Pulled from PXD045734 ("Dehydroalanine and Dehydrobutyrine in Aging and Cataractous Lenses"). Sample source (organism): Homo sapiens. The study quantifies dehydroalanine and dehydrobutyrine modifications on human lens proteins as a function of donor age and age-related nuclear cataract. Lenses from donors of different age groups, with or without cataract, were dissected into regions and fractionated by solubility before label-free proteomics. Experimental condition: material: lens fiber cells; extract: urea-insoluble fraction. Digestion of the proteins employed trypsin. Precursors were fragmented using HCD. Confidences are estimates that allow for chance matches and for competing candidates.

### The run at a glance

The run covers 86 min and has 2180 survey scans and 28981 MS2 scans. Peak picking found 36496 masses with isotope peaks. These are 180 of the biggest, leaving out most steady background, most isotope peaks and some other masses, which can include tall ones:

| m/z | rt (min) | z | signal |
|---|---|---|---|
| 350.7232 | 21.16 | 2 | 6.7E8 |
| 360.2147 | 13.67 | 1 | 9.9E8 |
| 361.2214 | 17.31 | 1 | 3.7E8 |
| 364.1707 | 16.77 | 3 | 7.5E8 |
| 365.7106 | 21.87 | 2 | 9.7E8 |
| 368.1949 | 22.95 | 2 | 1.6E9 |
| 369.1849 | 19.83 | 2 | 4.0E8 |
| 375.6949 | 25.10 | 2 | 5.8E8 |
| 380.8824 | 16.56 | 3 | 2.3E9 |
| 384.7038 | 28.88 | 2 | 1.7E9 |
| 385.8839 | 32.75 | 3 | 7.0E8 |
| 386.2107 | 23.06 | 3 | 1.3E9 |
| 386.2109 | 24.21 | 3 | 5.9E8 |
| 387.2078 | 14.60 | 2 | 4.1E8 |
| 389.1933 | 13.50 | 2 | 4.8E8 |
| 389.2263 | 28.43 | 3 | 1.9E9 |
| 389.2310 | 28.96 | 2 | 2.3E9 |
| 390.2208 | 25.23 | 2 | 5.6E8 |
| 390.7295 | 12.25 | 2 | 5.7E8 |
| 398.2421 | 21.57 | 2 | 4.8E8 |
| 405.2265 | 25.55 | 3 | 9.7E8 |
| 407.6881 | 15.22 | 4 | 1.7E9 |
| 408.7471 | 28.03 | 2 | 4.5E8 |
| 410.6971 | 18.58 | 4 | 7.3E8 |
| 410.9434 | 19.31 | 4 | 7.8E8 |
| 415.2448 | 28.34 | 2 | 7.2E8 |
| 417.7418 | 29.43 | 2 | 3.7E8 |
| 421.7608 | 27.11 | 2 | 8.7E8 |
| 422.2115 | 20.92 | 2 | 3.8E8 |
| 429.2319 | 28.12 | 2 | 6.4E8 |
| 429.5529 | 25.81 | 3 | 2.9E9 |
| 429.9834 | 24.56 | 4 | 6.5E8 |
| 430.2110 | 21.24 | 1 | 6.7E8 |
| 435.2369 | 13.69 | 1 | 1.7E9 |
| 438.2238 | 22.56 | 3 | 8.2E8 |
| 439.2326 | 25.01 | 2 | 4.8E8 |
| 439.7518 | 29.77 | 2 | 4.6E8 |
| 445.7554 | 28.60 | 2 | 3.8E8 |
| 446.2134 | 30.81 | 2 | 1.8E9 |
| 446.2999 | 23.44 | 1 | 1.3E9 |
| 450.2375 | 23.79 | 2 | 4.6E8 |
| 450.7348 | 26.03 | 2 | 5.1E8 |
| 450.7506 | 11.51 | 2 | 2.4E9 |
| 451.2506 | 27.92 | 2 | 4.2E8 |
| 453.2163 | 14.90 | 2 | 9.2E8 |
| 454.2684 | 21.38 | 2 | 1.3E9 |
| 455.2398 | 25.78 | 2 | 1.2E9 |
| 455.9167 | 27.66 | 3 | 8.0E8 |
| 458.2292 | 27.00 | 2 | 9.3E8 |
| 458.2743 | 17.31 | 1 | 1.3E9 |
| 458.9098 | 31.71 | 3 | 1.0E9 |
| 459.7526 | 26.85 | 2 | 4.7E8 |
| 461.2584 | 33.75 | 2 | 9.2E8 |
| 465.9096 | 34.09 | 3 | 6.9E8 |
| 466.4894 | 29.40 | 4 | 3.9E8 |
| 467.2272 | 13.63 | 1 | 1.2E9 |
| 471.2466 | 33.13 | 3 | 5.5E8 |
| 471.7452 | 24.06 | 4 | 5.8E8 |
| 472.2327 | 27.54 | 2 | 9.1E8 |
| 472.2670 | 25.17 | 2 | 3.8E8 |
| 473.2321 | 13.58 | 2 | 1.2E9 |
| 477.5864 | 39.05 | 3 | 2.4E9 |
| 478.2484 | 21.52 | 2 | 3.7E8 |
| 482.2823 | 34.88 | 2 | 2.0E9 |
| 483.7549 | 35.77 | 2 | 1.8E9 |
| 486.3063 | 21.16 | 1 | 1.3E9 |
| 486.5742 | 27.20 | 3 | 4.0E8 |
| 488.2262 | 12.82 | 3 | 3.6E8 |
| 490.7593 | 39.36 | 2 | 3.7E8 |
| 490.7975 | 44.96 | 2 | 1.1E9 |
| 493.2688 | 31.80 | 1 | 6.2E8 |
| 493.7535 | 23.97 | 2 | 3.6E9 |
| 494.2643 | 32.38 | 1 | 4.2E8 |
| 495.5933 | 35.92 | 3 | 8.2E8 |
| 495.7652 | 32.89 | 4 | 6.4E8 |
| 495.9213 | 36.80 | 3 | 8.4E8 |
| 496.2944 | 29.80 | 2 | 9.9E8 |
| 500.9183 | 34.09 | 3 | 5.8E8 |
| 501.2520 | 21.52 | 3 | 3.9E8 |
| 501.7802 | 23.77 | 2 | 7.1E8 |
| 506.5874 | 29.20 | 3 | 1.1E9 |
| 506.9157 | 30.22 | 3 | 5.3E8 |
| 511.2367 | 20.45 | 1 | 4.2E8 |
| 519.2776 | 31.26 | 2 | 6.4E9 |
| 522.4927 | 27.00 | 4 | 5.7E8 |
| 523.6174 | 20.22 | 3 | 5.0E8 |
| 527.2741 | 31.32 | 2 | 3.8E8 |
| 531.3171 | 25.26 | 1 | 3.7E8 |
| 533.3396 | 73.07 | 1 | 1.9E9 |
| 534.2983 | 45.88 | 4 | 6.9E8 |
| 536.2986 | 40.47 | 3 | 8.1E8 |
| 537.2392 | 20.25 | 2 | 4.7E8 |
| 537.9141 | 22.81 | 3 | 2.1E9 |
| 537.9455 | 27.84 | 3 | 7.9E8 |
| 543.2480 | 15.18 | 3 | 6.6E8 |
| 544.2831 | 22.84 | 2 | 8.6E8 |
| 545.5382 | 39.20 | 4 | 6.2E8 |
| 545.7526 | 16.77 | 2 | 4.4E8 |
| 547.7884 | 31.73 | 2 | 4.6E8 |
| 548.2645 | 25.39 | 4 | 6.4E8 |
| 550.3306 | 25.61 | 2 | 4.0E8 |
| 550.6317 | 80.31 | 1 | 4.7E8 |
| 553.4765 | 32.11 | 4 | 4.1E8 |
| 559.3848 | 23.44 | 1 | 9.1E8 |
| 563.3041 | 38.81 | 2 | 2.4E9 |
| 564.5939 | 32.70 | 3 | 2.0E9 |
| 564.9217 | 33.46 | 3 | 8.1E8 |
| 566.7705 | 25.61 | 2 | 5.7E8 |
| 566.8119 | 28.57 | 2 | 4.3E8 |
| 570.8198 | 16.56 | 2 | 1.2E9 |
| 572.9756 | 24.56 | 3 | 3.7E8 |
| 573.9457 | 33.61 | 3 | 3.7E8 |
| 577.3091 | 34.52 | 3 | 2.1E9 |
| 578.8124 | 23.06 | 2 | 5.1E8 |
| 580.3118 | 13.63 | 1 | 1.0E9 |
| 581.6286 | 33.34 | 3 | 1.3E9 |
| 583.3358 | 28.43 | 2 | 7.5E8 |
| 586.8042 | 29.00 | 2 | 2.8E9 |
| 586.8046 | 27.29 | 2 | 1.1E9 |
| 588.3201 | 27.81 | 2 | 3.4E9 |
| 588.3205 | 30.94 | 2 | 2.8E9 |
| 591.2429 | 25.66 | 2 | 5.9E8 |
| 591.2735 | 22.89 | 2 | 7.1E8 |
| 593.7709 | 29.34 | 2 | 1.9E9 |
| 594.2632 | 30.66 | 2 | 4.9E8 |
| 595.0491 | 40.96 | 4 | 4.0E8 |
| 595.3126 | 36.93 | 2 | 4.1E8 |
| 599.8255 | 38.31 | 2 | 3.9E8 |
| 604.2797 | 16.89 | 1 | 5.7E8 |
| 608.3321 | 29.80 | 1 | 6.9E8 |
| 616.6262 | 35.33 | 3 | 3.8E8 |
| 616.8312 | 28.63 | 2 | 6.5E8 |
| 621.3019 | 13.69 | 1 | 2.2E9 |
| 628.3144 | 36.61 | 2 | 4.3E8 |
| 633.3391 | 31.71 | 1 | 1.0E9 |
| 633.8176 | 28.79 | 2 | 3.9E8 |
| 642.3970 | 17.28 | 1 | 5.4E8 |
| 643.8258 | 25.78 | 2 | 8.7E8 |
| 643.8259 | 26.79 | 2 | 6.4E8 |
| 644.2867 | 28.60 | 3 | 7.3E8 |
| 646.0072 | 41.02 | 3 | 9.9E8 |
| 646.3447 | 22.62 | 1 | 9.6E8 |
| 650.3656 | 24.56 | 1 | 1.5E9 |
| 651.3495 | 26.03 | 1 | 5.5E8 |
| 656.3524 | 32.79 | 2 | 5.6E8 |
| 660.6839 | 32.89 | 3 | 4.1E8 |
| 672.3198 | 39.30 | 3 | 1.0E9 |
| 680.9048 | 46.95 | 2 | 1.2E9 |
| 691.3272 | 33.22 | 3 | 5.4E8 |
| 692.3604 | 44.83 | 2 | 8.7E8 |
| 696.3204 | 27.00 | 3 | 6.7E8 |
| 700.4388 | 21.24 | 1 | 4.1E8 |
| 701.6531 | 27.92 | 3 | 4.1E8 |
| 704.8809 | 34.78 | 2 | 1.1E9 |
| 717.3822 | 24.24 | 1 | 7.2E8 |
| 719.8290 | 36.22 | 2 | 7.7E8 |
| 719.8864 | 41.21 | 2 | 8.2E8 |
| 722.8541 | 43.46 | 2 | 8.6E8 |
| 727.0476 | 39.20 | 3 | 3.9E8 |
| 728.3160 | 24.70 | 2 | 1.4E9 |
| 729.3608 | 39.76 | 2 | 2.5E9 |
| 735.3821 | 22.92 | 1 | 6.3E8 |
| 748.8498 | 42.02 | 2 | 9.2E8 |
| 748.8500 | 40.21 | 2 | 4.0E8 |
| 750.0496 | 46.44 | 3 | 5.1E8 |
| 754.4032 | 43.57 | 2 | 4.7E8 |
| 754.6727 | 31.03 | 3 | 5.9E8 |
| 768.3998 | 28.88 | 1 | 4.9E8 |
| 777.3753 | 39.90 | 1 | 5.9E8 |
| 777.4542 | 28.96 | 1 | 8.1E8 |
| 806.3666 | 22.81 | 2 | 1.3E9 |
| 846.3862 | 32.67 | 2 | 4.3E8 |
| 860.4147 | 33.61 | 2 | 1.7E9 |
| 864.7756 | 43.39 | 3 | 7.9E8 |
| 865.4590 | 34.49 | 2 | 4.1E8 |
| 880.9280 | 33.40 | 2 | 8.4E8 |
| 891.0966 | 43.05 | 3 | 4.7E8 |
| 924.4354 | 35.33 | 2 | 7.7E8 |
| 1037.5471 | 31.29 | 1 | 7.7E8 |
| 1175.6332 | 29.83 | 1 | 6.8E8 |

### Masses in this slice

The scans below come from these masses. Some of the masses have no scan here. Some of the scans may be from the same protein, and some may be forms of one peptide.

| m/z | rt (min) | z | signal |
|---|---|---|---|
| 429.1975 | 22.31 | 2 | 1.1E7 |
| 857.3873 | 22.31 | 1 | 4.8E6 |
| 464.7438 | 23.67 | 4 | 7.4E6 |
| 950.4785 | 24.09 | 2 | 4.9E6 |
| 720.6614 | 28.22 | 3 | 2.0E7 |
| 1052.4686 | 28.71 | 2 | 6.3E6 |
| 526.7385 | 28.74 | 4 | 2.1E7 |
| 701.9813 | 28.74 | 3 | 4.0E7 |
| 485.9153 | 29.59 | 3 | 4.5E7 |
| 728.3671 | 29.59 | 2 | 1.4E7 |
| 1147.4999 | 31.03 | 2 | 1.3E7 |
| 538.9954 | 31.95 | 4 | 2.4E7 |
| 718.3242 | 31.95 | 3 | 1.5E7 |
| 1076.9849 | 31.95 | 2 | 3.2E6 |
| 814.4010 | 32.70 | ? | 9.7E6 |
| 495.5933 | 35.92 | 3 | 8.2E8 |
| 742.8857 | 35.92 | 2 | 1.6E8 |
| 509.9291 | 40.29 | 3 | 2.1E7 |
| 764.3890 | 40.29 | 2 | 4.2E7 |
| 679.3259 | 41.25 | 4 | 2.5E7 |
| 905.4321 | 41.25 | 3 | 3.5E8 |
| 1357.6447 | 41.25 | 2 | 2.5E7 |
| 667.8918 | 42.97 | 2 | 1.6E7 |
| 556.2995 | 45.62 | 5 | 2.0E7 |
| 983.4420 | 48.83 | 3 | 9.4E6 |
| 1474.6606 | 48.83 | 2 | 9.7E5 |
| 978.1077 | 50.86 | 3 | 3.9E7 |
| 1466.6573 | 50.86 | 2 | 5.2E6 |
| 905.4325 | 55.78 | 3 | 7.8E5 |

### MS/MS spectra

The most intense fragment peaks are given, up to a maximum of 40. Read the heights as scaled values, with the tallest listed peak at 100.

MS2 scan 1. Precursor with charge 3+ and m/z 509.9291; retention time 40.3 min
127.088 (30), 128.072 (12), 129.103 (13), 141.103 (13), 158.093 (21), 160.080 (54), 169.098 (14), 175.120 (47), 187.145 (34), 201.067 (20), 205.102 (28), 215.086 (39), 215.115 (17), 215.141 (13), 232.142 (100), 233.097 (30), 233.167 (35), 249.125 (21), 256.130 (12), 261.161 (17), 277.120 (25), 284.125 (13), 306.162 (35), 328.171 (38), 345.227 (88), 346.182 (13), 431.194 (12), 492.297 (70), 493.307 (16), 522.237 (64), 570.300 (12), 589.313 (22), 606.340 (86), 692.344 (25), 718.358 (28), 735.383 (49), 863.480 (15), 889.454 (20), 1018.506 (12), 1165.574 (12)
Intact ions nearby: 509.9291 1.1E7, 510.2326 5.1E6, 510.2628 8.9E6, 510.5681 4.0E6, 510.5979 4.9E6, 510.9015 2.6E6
Fragment matches: y1 (175.120), y2 (232.142), y3 (345.227), y4 (492.297), y5 (606.340), y6 (735.383), b2 (233.097), b3 (346.182), y1-NH3 (158.093), y2-NH3 (215.115), y5-NH3 (589.313), y6-NH3 (718.358), y7-NH3 (889.454), y8-NH3 (1018.506), y9-NH3 (1165.574), b2-H2O (215.086), b3-H2O (328.171), a2 (205.102), int TI-CO (187.145), int TI (215.141), int IF-CO (233.167), int FE-CO (249.125), int IF (261.161), int FE (277.120)
Candidate: MTIFEK[+43.0058]ENFIGR (0.90)

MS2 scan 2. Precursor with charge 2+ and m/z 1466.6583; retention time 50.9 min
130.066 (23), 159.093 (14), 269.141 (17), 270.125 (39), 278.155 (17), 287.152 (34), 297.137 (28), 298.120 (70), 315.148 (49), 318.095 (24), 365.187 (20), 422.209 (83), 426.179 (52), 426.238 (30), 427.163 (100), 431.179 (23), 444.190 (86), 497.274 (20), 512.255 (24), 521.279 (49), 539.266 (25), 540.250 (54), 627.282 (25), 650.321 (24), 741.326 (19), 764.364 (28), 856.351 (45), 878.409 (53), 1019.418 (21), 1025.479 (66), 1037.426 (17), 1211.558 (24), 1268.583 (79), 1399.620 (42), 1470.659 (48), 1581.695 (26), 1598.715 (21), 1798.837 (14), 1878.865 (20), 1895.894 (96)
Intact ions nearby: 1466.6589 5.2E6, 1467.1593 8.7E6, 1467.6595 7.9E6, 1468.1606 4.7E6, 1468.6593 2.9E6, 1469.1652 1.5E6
Fragment matches: y2 (278.155), y3 (365.187), y4 (422.209), y5 (521.279), y6 (650.321), y7 (764.364), y8 (878.409), y9 (1025.479), y10 (1211.558), y11 (1268.583), y12 (1399.620), y13 (1470.659), y14 (1598.715), y16 (1798.837), y17 (1895.894), b2 (315.148), b3 (444.190), b8 (1037.426), y14-NH3 (1581.695), y17-NH3 (1878.865), b2-H2O (297.137), b2-NH3 (298.120), b3-H2O (426.179), b3-NH3 (427.163), b4-H2O (539.266), b4-NH3 (540.250), b5-NH3 (627.282), b6-H2O (741.326), b7-H2O (856.351), b8-H2O (1019.418), a2 (287.152), int SDD (318.095), int PSLQ (426.238), int ISDD (431.179), int PSLQA (497.274), W immonium (159.093)
Candidate: QWEISDDYPSLQAMGWFNNEVGSMK (0.99)

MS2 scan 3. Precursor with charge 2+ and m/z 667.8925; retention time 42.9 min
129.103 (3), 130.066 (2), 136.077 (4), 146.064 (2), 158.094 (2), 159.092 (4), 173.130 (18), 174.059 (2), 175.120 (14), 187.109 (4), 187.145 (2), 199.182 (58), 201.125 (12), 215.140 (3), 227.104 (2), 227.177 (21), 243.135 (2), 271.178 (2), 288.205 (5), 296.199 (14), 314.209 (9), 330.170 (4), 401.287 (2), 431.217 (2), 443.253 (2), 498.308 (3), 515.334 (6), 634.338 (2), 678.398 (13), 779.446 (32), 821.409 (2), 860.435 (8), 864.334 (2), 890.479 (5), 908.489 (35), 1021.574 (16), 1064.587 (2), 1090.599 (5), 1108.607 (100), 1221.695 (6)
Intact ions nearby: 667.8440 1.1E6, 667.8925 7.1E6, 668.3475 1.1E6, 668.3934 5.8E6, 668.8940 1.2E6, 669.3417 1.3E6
Fragment matches: y1 (175.120), y2 (288.205), y3 (401.287), y4 (515.334), y5 (678.398), y6 (779.446), y7 (908.489), y8 (1021.574), y9 (1108.607), y10 (1221.695), b2 (227.177), b3 (314.209), y1-NH3 (158.094), y2-NH3 (271.178), y4-NH3 (498.308), y7-H2O (890.479), y9-H2O (1090.599), b3-H2O (296.199), a2 (199.182), int IS-CO (173.130), int IS (201.125), int LE-CO (215.140), int LE (243.135), int SLE (330.170), int SLET (431.217), int ISLE (443.253), Y immonium (136.077)
Candidate: IISLETYNLLR (0.99)

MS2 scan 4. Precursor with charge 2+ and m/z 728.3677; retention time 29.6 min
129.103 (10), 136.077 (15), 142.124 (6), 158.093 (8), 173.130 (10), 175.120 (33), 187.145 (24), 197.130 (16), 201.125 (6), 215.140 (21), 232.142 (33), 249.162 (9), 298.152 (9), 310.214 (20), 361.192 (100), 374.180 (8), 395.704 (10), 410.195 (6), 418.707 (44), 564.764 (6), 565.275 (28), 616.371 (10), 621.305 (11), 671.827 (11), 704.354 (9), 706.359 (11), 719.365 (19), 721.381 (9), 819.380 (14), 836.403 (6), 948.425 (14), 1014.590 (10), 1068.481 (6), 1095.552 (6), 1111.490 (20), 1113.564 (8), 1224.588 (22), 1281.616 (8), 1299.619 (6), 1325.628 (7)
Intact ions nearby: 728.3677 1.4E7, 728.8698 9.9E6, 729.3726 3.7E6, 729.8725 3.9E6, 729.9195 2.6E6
Fragment matches: y1 (175.120), y2 (232.142), y5 (565.275), y6 (721.381), y6++ (361.192), y7 (836.403), y7++ (418.707), y9++ (564.764), y10++ (621.305), y11++ (671.827), b2 (215.140), b9 (1095.552), b10 (1224.588), b11 (1281.616), y1-NH3 (158.093), y6-NH3 (704.354), y7-NH3 (819.380), y7-NH3++ (410.195), y8-NH3 (948.425), y9-NH3 (1111.490), y11-NH3 (1325.628), b2-H2O (197.130), b3-H2O (310.214), a2 (187.145), prec-H2O++ (719.365), Y immonium (136.077)
Candidate: ITLYEDRGFQ[+0.9840]GR (0.95)

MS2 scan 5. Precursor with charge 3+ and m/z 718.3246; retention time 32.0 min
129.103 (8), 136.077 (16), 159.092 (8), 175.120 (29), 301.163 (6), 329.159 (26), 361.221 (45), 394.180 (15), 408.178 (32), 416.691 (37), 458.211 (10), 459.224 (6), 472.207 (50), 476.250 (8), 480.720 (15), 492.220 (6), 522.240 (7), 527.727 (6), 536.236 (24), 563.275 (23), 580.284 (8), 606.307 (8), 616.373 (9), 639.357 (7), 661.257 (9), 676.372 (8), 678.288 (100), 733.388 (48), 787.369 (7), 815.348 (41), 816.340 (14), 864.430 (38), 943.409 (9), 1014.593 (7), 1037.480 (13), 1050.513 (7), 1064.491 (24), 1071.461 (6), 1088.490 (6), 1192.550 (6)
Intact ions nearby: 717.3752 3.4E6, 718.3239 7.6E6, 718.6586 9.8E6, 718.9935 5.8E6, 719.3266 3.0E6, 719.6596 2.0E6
Fragment matches: y1 (175.120), y3 (361.221), y4 (476.250), y6 (676.372), y7 (733.388), y8 (864.430), b3 (329.159), b4 (492.220), b6 (678.288), b7 (815.348), b7++ (408.178), b8 (943.409), b8++ (472.207), b9 (1071.461), b9++ (536.236), y4-NH3 (459.224), y9-H2O (1064.491), y10-H2O (1192.550), b6-NH3 (661.257), b9-NH3++ (527.727), a3 (301.163), Y immonium (136.077), W immonium (159.092)
Candidate: RGDYADHQQW[+31.9898]MGLSDSVR (0.90)

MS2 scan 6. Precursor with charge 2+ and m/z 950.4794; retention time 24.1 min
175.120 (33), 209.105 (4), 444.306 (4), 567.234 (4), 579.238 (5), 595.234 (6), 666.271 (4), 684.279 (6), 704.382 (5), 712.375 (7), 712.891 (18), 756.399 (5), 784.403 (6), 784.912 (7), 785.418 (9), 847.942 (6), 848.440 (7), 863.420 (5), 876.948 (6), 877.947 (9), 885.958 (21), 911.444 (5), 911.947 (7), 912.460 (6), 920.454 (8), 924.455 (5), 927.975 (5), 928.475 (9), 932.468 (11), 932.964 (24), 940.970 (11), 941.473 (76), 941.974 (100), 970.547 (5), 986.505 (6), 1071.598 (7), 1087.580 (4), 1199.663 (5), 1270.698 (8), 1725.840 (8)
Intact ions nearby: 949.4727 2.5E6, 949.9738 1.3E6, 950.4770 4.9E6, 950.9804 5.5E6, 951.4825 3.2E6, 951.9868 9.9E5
Fragment matches: y1 (175.120), y3 (444.306), y12++ (712.891), y13++ (756.399), y14++ (784.912), y15++ (885.958), b6 (684.279), b15 (1725.840), b15++ (863.420), y8-NH3 (970.547), y9-NH3 (1071.598), y10-NH3 (1199.663), y11-NH3 (1270.698), y12-NH3++ (704.382), y15-H2O++ (876.948), b5-H2O (595.234), b6-H2O (666.271), prec-H2O++ (941.473), prec-NH3++ (941.974), int HA (209.105), y14++ 13C (785.418)
Candidate: EW[+15.9949]GSHAQTSQIQSIRR (0.40); or anything else (0.60)

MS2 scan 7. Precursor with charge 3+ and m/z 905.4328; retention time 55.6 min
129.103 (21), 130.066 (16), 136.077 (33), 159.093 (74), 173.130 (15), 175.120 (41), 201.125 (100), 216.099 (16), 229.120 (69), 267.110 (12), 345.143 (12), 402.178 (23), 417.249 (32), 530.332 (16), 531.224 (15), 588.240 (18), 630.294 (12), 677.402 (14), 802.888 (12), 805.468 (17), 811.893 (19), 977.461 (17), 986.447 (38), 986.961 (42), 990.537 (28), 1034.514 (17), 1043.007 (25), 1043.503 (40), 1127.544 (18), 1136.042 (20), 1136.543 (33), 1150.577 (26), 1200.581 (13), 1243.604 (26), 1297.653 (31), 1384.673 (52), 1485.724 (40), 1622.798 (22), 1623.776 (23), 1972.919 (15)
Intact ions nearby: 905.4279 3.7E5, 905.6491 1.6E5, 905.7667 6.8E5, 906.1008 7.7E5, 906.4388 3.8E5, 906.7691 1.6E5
Fragment matches: y1 (175.120), y3 (417.249), y4 (530.332), y5 (677.402), y6 (805.468), y8 (990.537), y9 (1150.577), y10 (1297.653), y11 (1384.673), y12 (1485.724), y13 (1622.798), y13++ (811.893), y16++ (986.447), y17++ (1043.007), y18++ (1136.042), y21++ (1243.604), b2 (229.120), b6 (630.294), y13-H2O++ (802.888), y16-H2O++ (977.461), y18-NH3++ (1127.544), a2 (201.125), int SGA (216.099), int EH (267.110), int ESGA (345.143), int SGAW (402.178), int YEHT (531.224), Y immonium (136.077), W immonium (159.093), y17++ 13C (1043.503), y18++ 13C (1136.543)
Candidate: VESGAWIGYEHTSFC[+57.0215]GQQFILER (0.99)

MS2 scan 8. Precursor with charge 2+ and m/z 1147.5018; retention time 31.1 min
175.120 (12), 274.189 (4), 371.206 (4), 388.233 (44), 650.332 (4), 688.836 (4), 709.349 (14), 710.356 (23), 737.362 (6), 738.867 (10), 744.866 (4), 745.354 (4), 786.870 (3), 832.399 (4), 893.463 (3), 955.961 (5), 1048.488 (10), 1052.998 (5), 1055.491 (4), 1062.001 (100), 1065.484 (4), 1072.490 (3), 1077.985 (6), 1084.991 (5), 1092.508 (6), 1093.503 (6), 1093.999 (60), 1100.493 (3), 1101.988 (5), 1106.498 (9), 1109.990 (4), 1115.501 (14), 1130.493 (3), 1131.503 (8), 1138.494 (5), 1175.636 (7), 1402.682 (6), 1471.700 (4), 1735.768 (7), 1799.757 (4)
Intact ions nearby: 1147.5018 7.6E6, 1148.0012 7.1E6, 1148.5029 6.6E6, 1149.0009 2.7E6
Fragment matches: no ion series assigned
Candidate: unassigned

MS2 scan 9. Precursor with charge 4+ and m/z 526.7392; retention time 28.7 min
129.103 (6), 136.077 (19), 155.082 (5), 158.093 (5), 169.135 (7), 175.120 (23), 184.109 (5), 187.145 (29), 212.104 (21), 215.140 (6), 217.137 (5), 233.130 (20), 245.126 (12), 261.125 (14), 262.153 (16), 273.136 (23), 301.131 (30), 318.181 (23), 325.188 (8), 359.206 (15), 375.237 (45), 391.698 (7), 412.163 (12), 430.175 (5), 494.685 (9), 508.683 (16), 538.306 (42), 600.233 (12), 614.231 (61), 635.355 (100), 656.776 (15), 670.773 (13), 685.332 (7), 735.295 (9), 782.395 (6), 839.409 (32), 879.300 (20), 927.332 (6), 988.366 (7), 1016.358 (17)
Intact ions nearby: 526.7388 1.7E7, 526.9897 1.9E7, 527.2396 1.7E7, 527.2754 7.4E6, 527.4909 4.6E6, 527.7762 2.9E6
Fragment matches: y1 (175.120), y2 (262.153), y3 (375.237), y4 (538.306), y5 (635.355), y5++ (318.181), b2 (301.131), b3 (430.175), b7 (879.300), b8 (1016.358), b8++ (508.683), b10++ (614.231), b11++ (670.773), b12++ (735.295), y1-NH3 (158.093), y2-NH3 (245.126), b3-H2O (412.163), a2 (273.136), a8 (988.366), int PN-CO (184.109), int PN (212.104), int PY-CO (233.130), int PY (261.125), int PNL (325.188), Y immonium (136.077)
Candidate: HYEC[+57.0215]SSDHPNLQ[+0.9840]PYLSR (0.95)

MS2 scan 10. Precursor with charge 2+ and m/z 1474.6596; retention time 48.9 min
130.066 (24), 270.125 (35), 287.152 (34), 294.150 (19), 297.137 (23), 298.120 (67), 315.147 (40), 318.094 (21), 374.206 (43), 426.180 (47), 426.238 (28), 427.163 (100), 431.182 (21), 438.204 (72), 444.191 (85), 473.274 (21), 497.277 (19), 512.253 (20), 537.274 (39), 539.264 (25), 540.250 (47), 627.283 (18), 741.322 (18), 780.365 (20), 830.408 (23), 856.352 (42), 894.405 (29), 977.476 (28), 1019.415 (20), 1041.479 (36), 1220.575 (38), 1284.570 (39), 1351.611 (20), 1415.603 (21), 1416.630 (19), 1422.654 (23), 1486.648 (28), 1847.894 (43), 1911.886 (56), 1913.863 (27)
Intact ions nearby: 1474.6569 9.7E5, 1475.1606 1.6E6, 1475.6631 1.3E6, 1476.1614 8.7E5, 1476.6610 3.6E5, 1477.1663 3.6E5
Against scan 2, this peptide measures about 16.00 Da heavier. Recurring here: that scan's b2 and b3. Moved by the same mass: that scan's y2 to 294.150, y4 to 438.204, y5 to 537.274, y7 to 780.365, y8 to 894.405.
Fragment matches: y2 (294.150), y4 (438.204), y5 (537.274), y7 (780.365), y8 (894.405), y9 (1041.479), y11 (1284.570), y13 (1486.648), y17 (1911.886), b2 (315.147), b3 (444.191), y4-CH4SO (374.206), y5-CH4SO (473.274), y8-CH4SO (830.408), y9-CH4SO (977.476), y11-CH4SO (1220.575), y12-CH4SO (1351.611), y13-CH4SO (1422.654), y17-CH4SO (1847.894), b2-H2O (297.137), b2-NH3 (298.120), b3-H2O (426.180), b3-NH3 (427.163), b4-H2O (539.264), b4-NH3 (540.250), b5-NH3 (627.283), b6-H2O (741.322), b7-H2O (856.352), b8-H2O (1019.415), a2 (287.152), int SDD (318.094), int PSLQ (426.238), int ISDD (431.182), int PSLQA (497.277)
Candidate: QWEISDDYPSLQAMGWFNNEVGSM[+15.9949]K (0.99)

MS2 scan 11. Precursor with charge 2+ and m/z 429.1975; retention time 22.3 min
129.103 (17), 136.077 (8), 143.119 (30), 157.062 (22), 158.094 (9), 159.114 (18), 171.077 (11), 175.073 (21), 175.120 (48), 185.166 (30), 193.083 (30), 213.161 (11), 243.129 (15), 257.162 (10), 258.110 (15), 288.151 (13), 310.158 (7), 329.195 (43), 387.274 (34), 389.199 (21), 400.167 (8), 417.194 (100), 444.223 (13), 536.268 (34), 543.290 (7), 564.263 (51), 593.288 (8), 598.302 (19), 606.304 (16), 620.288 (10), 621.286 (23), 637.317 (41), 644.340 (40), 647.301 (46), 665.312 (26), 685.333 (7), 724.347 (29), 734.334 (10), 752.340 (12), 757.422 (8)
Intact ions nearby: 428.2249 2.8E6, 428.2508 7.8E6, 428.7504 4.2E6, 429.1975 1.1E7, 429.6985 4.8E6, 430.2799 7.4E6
Fragment matches: y2 (193.083), b2 (288.151), b3 (417.194), b4 (564.263), b5 (665.312), b6 (752.340), y2-H2O (175.073), b3-NH3 (400.167), b5-H2O (647.301), b6-H2O (734.334), a3 (389.199), a4 (536.268), a5 (637.317), a6 (724.347)
Candidate: RMEFTSS (0.98)

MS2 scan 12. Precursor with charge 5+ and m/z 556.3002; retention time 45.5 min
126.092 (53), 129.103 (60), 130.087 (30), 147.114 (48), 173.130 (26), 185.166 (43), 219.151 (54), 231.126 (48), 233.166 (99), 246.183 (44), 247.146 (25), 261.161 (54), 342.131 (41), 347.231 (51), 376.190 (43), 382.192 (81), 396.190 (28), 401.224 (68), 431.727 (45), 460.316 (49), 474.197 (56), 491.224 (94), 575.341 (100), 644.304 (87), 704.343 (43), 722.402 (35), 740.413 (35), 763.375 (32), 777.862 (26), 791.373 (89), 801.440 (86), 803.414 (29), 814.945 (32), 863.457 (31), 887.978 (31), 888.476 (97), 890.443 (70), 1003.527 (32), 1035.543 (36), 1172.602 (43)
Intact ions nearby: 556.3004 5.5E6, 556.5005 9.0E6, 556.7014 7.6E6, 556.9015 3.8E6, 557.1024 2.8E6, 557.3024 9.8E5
Fragment matches: no ion series assigned
Candidate: unassigned

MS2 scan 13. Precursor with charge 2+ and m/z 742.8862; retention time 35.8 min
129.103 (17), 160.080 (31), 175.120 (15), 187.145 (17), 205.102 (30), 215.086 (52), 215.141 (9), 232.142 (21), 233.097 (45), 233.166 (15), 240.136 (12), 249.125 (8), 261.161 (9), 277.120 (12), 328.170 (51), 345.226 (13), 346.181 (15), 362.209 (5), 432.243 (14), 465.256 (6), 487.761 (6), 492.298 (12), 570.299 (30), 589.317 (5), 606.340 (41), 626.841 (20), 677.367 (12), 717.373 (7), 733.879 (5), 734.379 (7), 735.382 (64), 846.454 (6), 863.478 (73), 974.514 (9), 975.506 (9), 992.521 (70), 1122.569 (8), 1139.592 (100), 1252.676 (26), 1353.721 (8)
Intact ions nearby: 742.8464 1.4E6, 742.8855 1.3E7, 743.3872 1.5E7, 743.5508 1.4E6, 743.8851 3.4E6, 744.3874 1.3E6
Relative to scan 1, the neutral mass is about 43.01 Da lighter. The peaks in common include scan 1's b2, b3, y1, y2, y3, y4, y5 and y6.
Fragment matches: y1 (175.120), y2 (232.142), y3 (345.226), y4 (492.298), y5 (606.340), y6 (735.382), y7 (863.478), y7++ (432.243), y8 (992.521), y9 (1139.592), y9++ (570.299), y10 (1252.676), y10++ (626.841), y11 (1353.721), y11++ (677.367), b2 (233.097), b3 (346.181), y5-NH3 (589.317), y6-H2O (717.373), y7-NH3 (846.454), y8-H2O (974.514), y8-H2O++ (487.761), y9-NH3 (1122.569), b2-H2O (215.086), b3-H2O (328.170), a2 (205.102), prec-H2O++ (733.879), prec-NH3++ (734.379), int TI-CO (187.145), int TI (215.141), int IF-CO (233.166), int FE-CO (249.125), int IF (261.161), int FE (277.120), int TIF (362.209)
Candidate: MTIFEKENFIGR (0.99)

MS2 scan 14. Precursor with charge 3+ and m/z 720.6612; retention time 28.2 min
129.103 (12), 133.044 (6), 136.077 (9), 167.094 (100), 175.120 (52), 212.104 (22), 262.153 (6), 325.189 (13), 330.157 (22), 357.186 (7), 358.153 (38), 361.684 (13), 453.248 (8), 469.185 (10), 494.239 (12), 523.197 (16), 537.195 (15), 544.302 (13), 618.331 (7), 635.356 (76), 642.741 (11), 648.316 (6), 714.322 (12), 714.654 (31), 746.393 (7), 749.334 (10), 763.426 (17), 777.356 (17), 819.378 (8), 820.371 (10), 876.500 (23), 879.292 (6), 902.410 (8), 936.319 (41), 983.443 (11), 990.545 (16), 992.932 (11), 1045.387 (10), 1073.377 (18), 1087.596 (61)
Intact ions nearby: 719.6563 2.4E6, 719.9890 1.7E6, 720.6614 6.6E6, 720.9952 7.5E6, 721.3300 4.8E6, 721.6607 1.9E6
Fragment matches: y1 (175.120), y2 (262.153), y5 (635.356), y7 (876.500), y8 (990.545), y9 (1087.596), y9++ (544.302), y16++ (983.443), b2 (358.153), b7 (936.319), b8 (1073.377), b8++ (537.195), b10++ (642.741), y5-NH3 (618.331), y6-NH3 (746.393), b3-H2O (469.185), a1 (167.094), a2 (330.157), a8 (1045.387), prec-H2O+++ (714.654), int PN (212.104), int PNL (325.189), int PNLQ (453.248), C(cam) immonium (133.044), Y immonium (136.077)
Candidate: H[+57.0215]YEC[+57.0215]SSDHPNLQPYLSR (0.45); or [+57.0215]-HYEC[+57.0215]SSDHPNLQPYLSR (0.40)

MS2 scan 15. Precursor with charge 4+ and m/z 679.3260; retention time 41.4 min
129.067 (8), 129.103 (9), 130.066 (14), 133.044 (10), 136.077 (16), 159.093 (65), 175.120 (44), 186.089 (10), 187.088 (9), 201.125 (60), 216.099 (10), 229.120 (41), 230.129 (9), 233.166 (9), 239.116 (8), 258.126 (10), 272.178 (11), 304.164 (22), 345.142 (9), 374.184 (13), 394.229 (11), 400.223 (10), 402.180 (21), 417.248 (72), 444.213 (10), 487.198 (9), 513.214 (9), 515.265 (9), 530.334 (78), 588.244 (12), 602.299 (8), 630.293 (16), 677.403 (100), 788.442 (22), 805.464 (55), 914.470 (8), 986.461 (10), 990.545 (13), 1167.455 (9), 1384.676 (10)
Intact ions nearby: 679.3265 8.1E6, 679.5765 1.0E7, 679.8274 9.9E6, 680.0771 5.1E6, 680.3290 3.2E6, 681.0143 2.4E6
Same neutral mass as scan 7, in a different charge state, but 14 min earlier. Recurring here: scan 7's y1, y3, y4, y5, y6, y8, y11 and y16++.
Fragment matches: y1 (175.120), y2 (304.164), y3 (417.248), y4 (530.334), y5 (677.403), y6 (805.464), y8 (990.545), y11 (1384.676), y16++ (986.461), b2 (229.120), b5 (444.213), b6 (630.293), y3-NH3 (400.223), y6-NH3 (788.442), y6-H2O++ (394.229), a2 (201.125), a6 (602.299), int GA (129.067), int GQ (186.089), int SGA (216.099), int AW-CO (230.129), int HT (239.116), int AW (258.126), int ESGA (345.142), int SGAW (402.180), int GYEH (487.198), C(cam) immonium (133.044), Y immonium (136.077), W immonium (159.093)
Candidate: VESGAWIGYEHTSFC[+57.0215]GQQFILER (0.99)

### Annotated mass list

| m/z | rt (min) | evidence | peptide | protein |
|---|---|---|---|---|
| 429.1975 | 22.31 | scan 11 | RMEFTSS | CRYBA1 |
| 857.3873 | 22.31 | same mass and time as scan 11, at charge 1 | RMEFTSS | CRYBA1 |
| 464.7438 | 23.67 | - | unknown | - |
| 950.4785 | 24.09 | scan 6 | EW[+15.9949]GSHAQTSQIQSIRR (only a guess) | CRYBA1, if the peptide is right |
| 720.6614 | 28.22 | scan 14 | H[+57.0215]YEC[+57.0215]SSDHPNLQPYLSR (site uncertain) | CRYGD |
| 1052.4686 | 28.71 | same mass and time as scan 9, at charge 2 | HYEC[+57.0215]SSDHPNLQ[+0.9840]PYLSR | CRYGD |
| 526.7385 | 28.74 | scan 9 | HYEC[+57.0215]SSDHPNLQ[+0.9840]PYLSR | CRYGD |
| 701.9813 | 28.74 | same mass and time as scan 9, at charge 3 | HYEC[+57.0215]SSDHPNLQ[+0.9840]PYLSR | CRYGD |
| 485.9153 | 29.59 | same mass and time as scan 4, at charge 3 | ITLYEDRGFQ[+0.9840]GR | CRYGD |
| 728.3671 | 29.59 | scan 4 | ITLYEDRGFQ[+0.9840]GR | CRYGD |
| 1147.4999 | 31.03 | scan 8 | unknown | - |
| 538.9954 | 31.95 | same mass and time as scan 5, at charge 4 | RGDYADHQQW[+31.9898]MGLSDSVR | CRYGD |
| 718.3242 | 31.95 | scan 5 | RGDYADHQQW[+31.9898]MGLSDSVR | CRYGD |
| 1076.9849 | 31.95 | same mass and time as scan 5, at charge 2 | RGDYADHQQW[+31.9898]MGLSDSVR | CRYGD |
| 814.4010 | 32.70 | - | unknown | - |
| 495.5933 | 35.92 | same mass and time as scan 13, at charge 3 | MTIFEKENFIGR | CRYBA1 |
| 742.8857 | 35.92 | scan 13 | MTIFEKENFIGR | CRYBA1 |
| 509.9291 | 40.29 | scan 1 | MTIFEK[+43.0058]ENFIGR | CRYBA1 |
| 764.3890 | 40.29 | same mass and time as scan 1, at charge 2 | MTIFEK[+43.0058]ENFIGR | CRYBA1 |
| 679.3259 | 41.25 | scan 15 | VESGAWIGYEHTSFC[+57.0215]GQQFILER | CRYBA1 |
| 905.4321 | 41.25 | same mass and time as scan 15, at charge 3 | VESGAWIGYEHTSFC[+57.0215]GQQFILER | CRYBA1 |
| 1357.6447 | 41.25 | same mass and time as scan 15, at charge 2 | VESGAWIGYEHTSFC[+57.0215]GQQFILER | CRYBA1 |
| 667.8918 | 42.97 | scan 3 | IISLETYNLLR | PLEC |
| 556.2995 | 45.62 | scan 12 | unknown | - |
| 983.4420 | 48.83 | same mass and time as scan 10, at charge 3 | QWEISDDYPSLQAMGWFNNEVGSM[+15.9949]K | CRYBA1 |
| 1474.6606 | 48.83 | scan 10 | QWEISDDYPSLQAMGWFNNEVGSM[+15.9949]K | CRYBA1 |
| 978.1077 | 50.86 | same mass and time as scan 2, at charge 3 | QWEISDDYPSLQAMGWFNNEVGSMK | CRYBA1 |
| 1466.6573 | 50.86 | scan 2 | QWEISDDYPSLQAMGWFNNEVGSMK | CRYBA1 |
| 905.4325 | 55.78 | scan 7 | VESGAWIGYEHTSFC[+57.0215]GQQFILER | CRYBA1 |

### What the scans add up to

- Scans 1, 2, 7, 10, 11, 13 and 15: 4 peptides of Beta-crystallin A3 (CRYBA1, P05813). These scans cover residues 45-51, 68-90 and 126-162 of its 215 residues. Scan 6 may belong here too.
- Scans 4, 5, 9 and 14: 3 peptides of Gamma-crystallin D (CRYGD, P07320). These scans cover residues 4-32 and 60-77 of its 174 residues.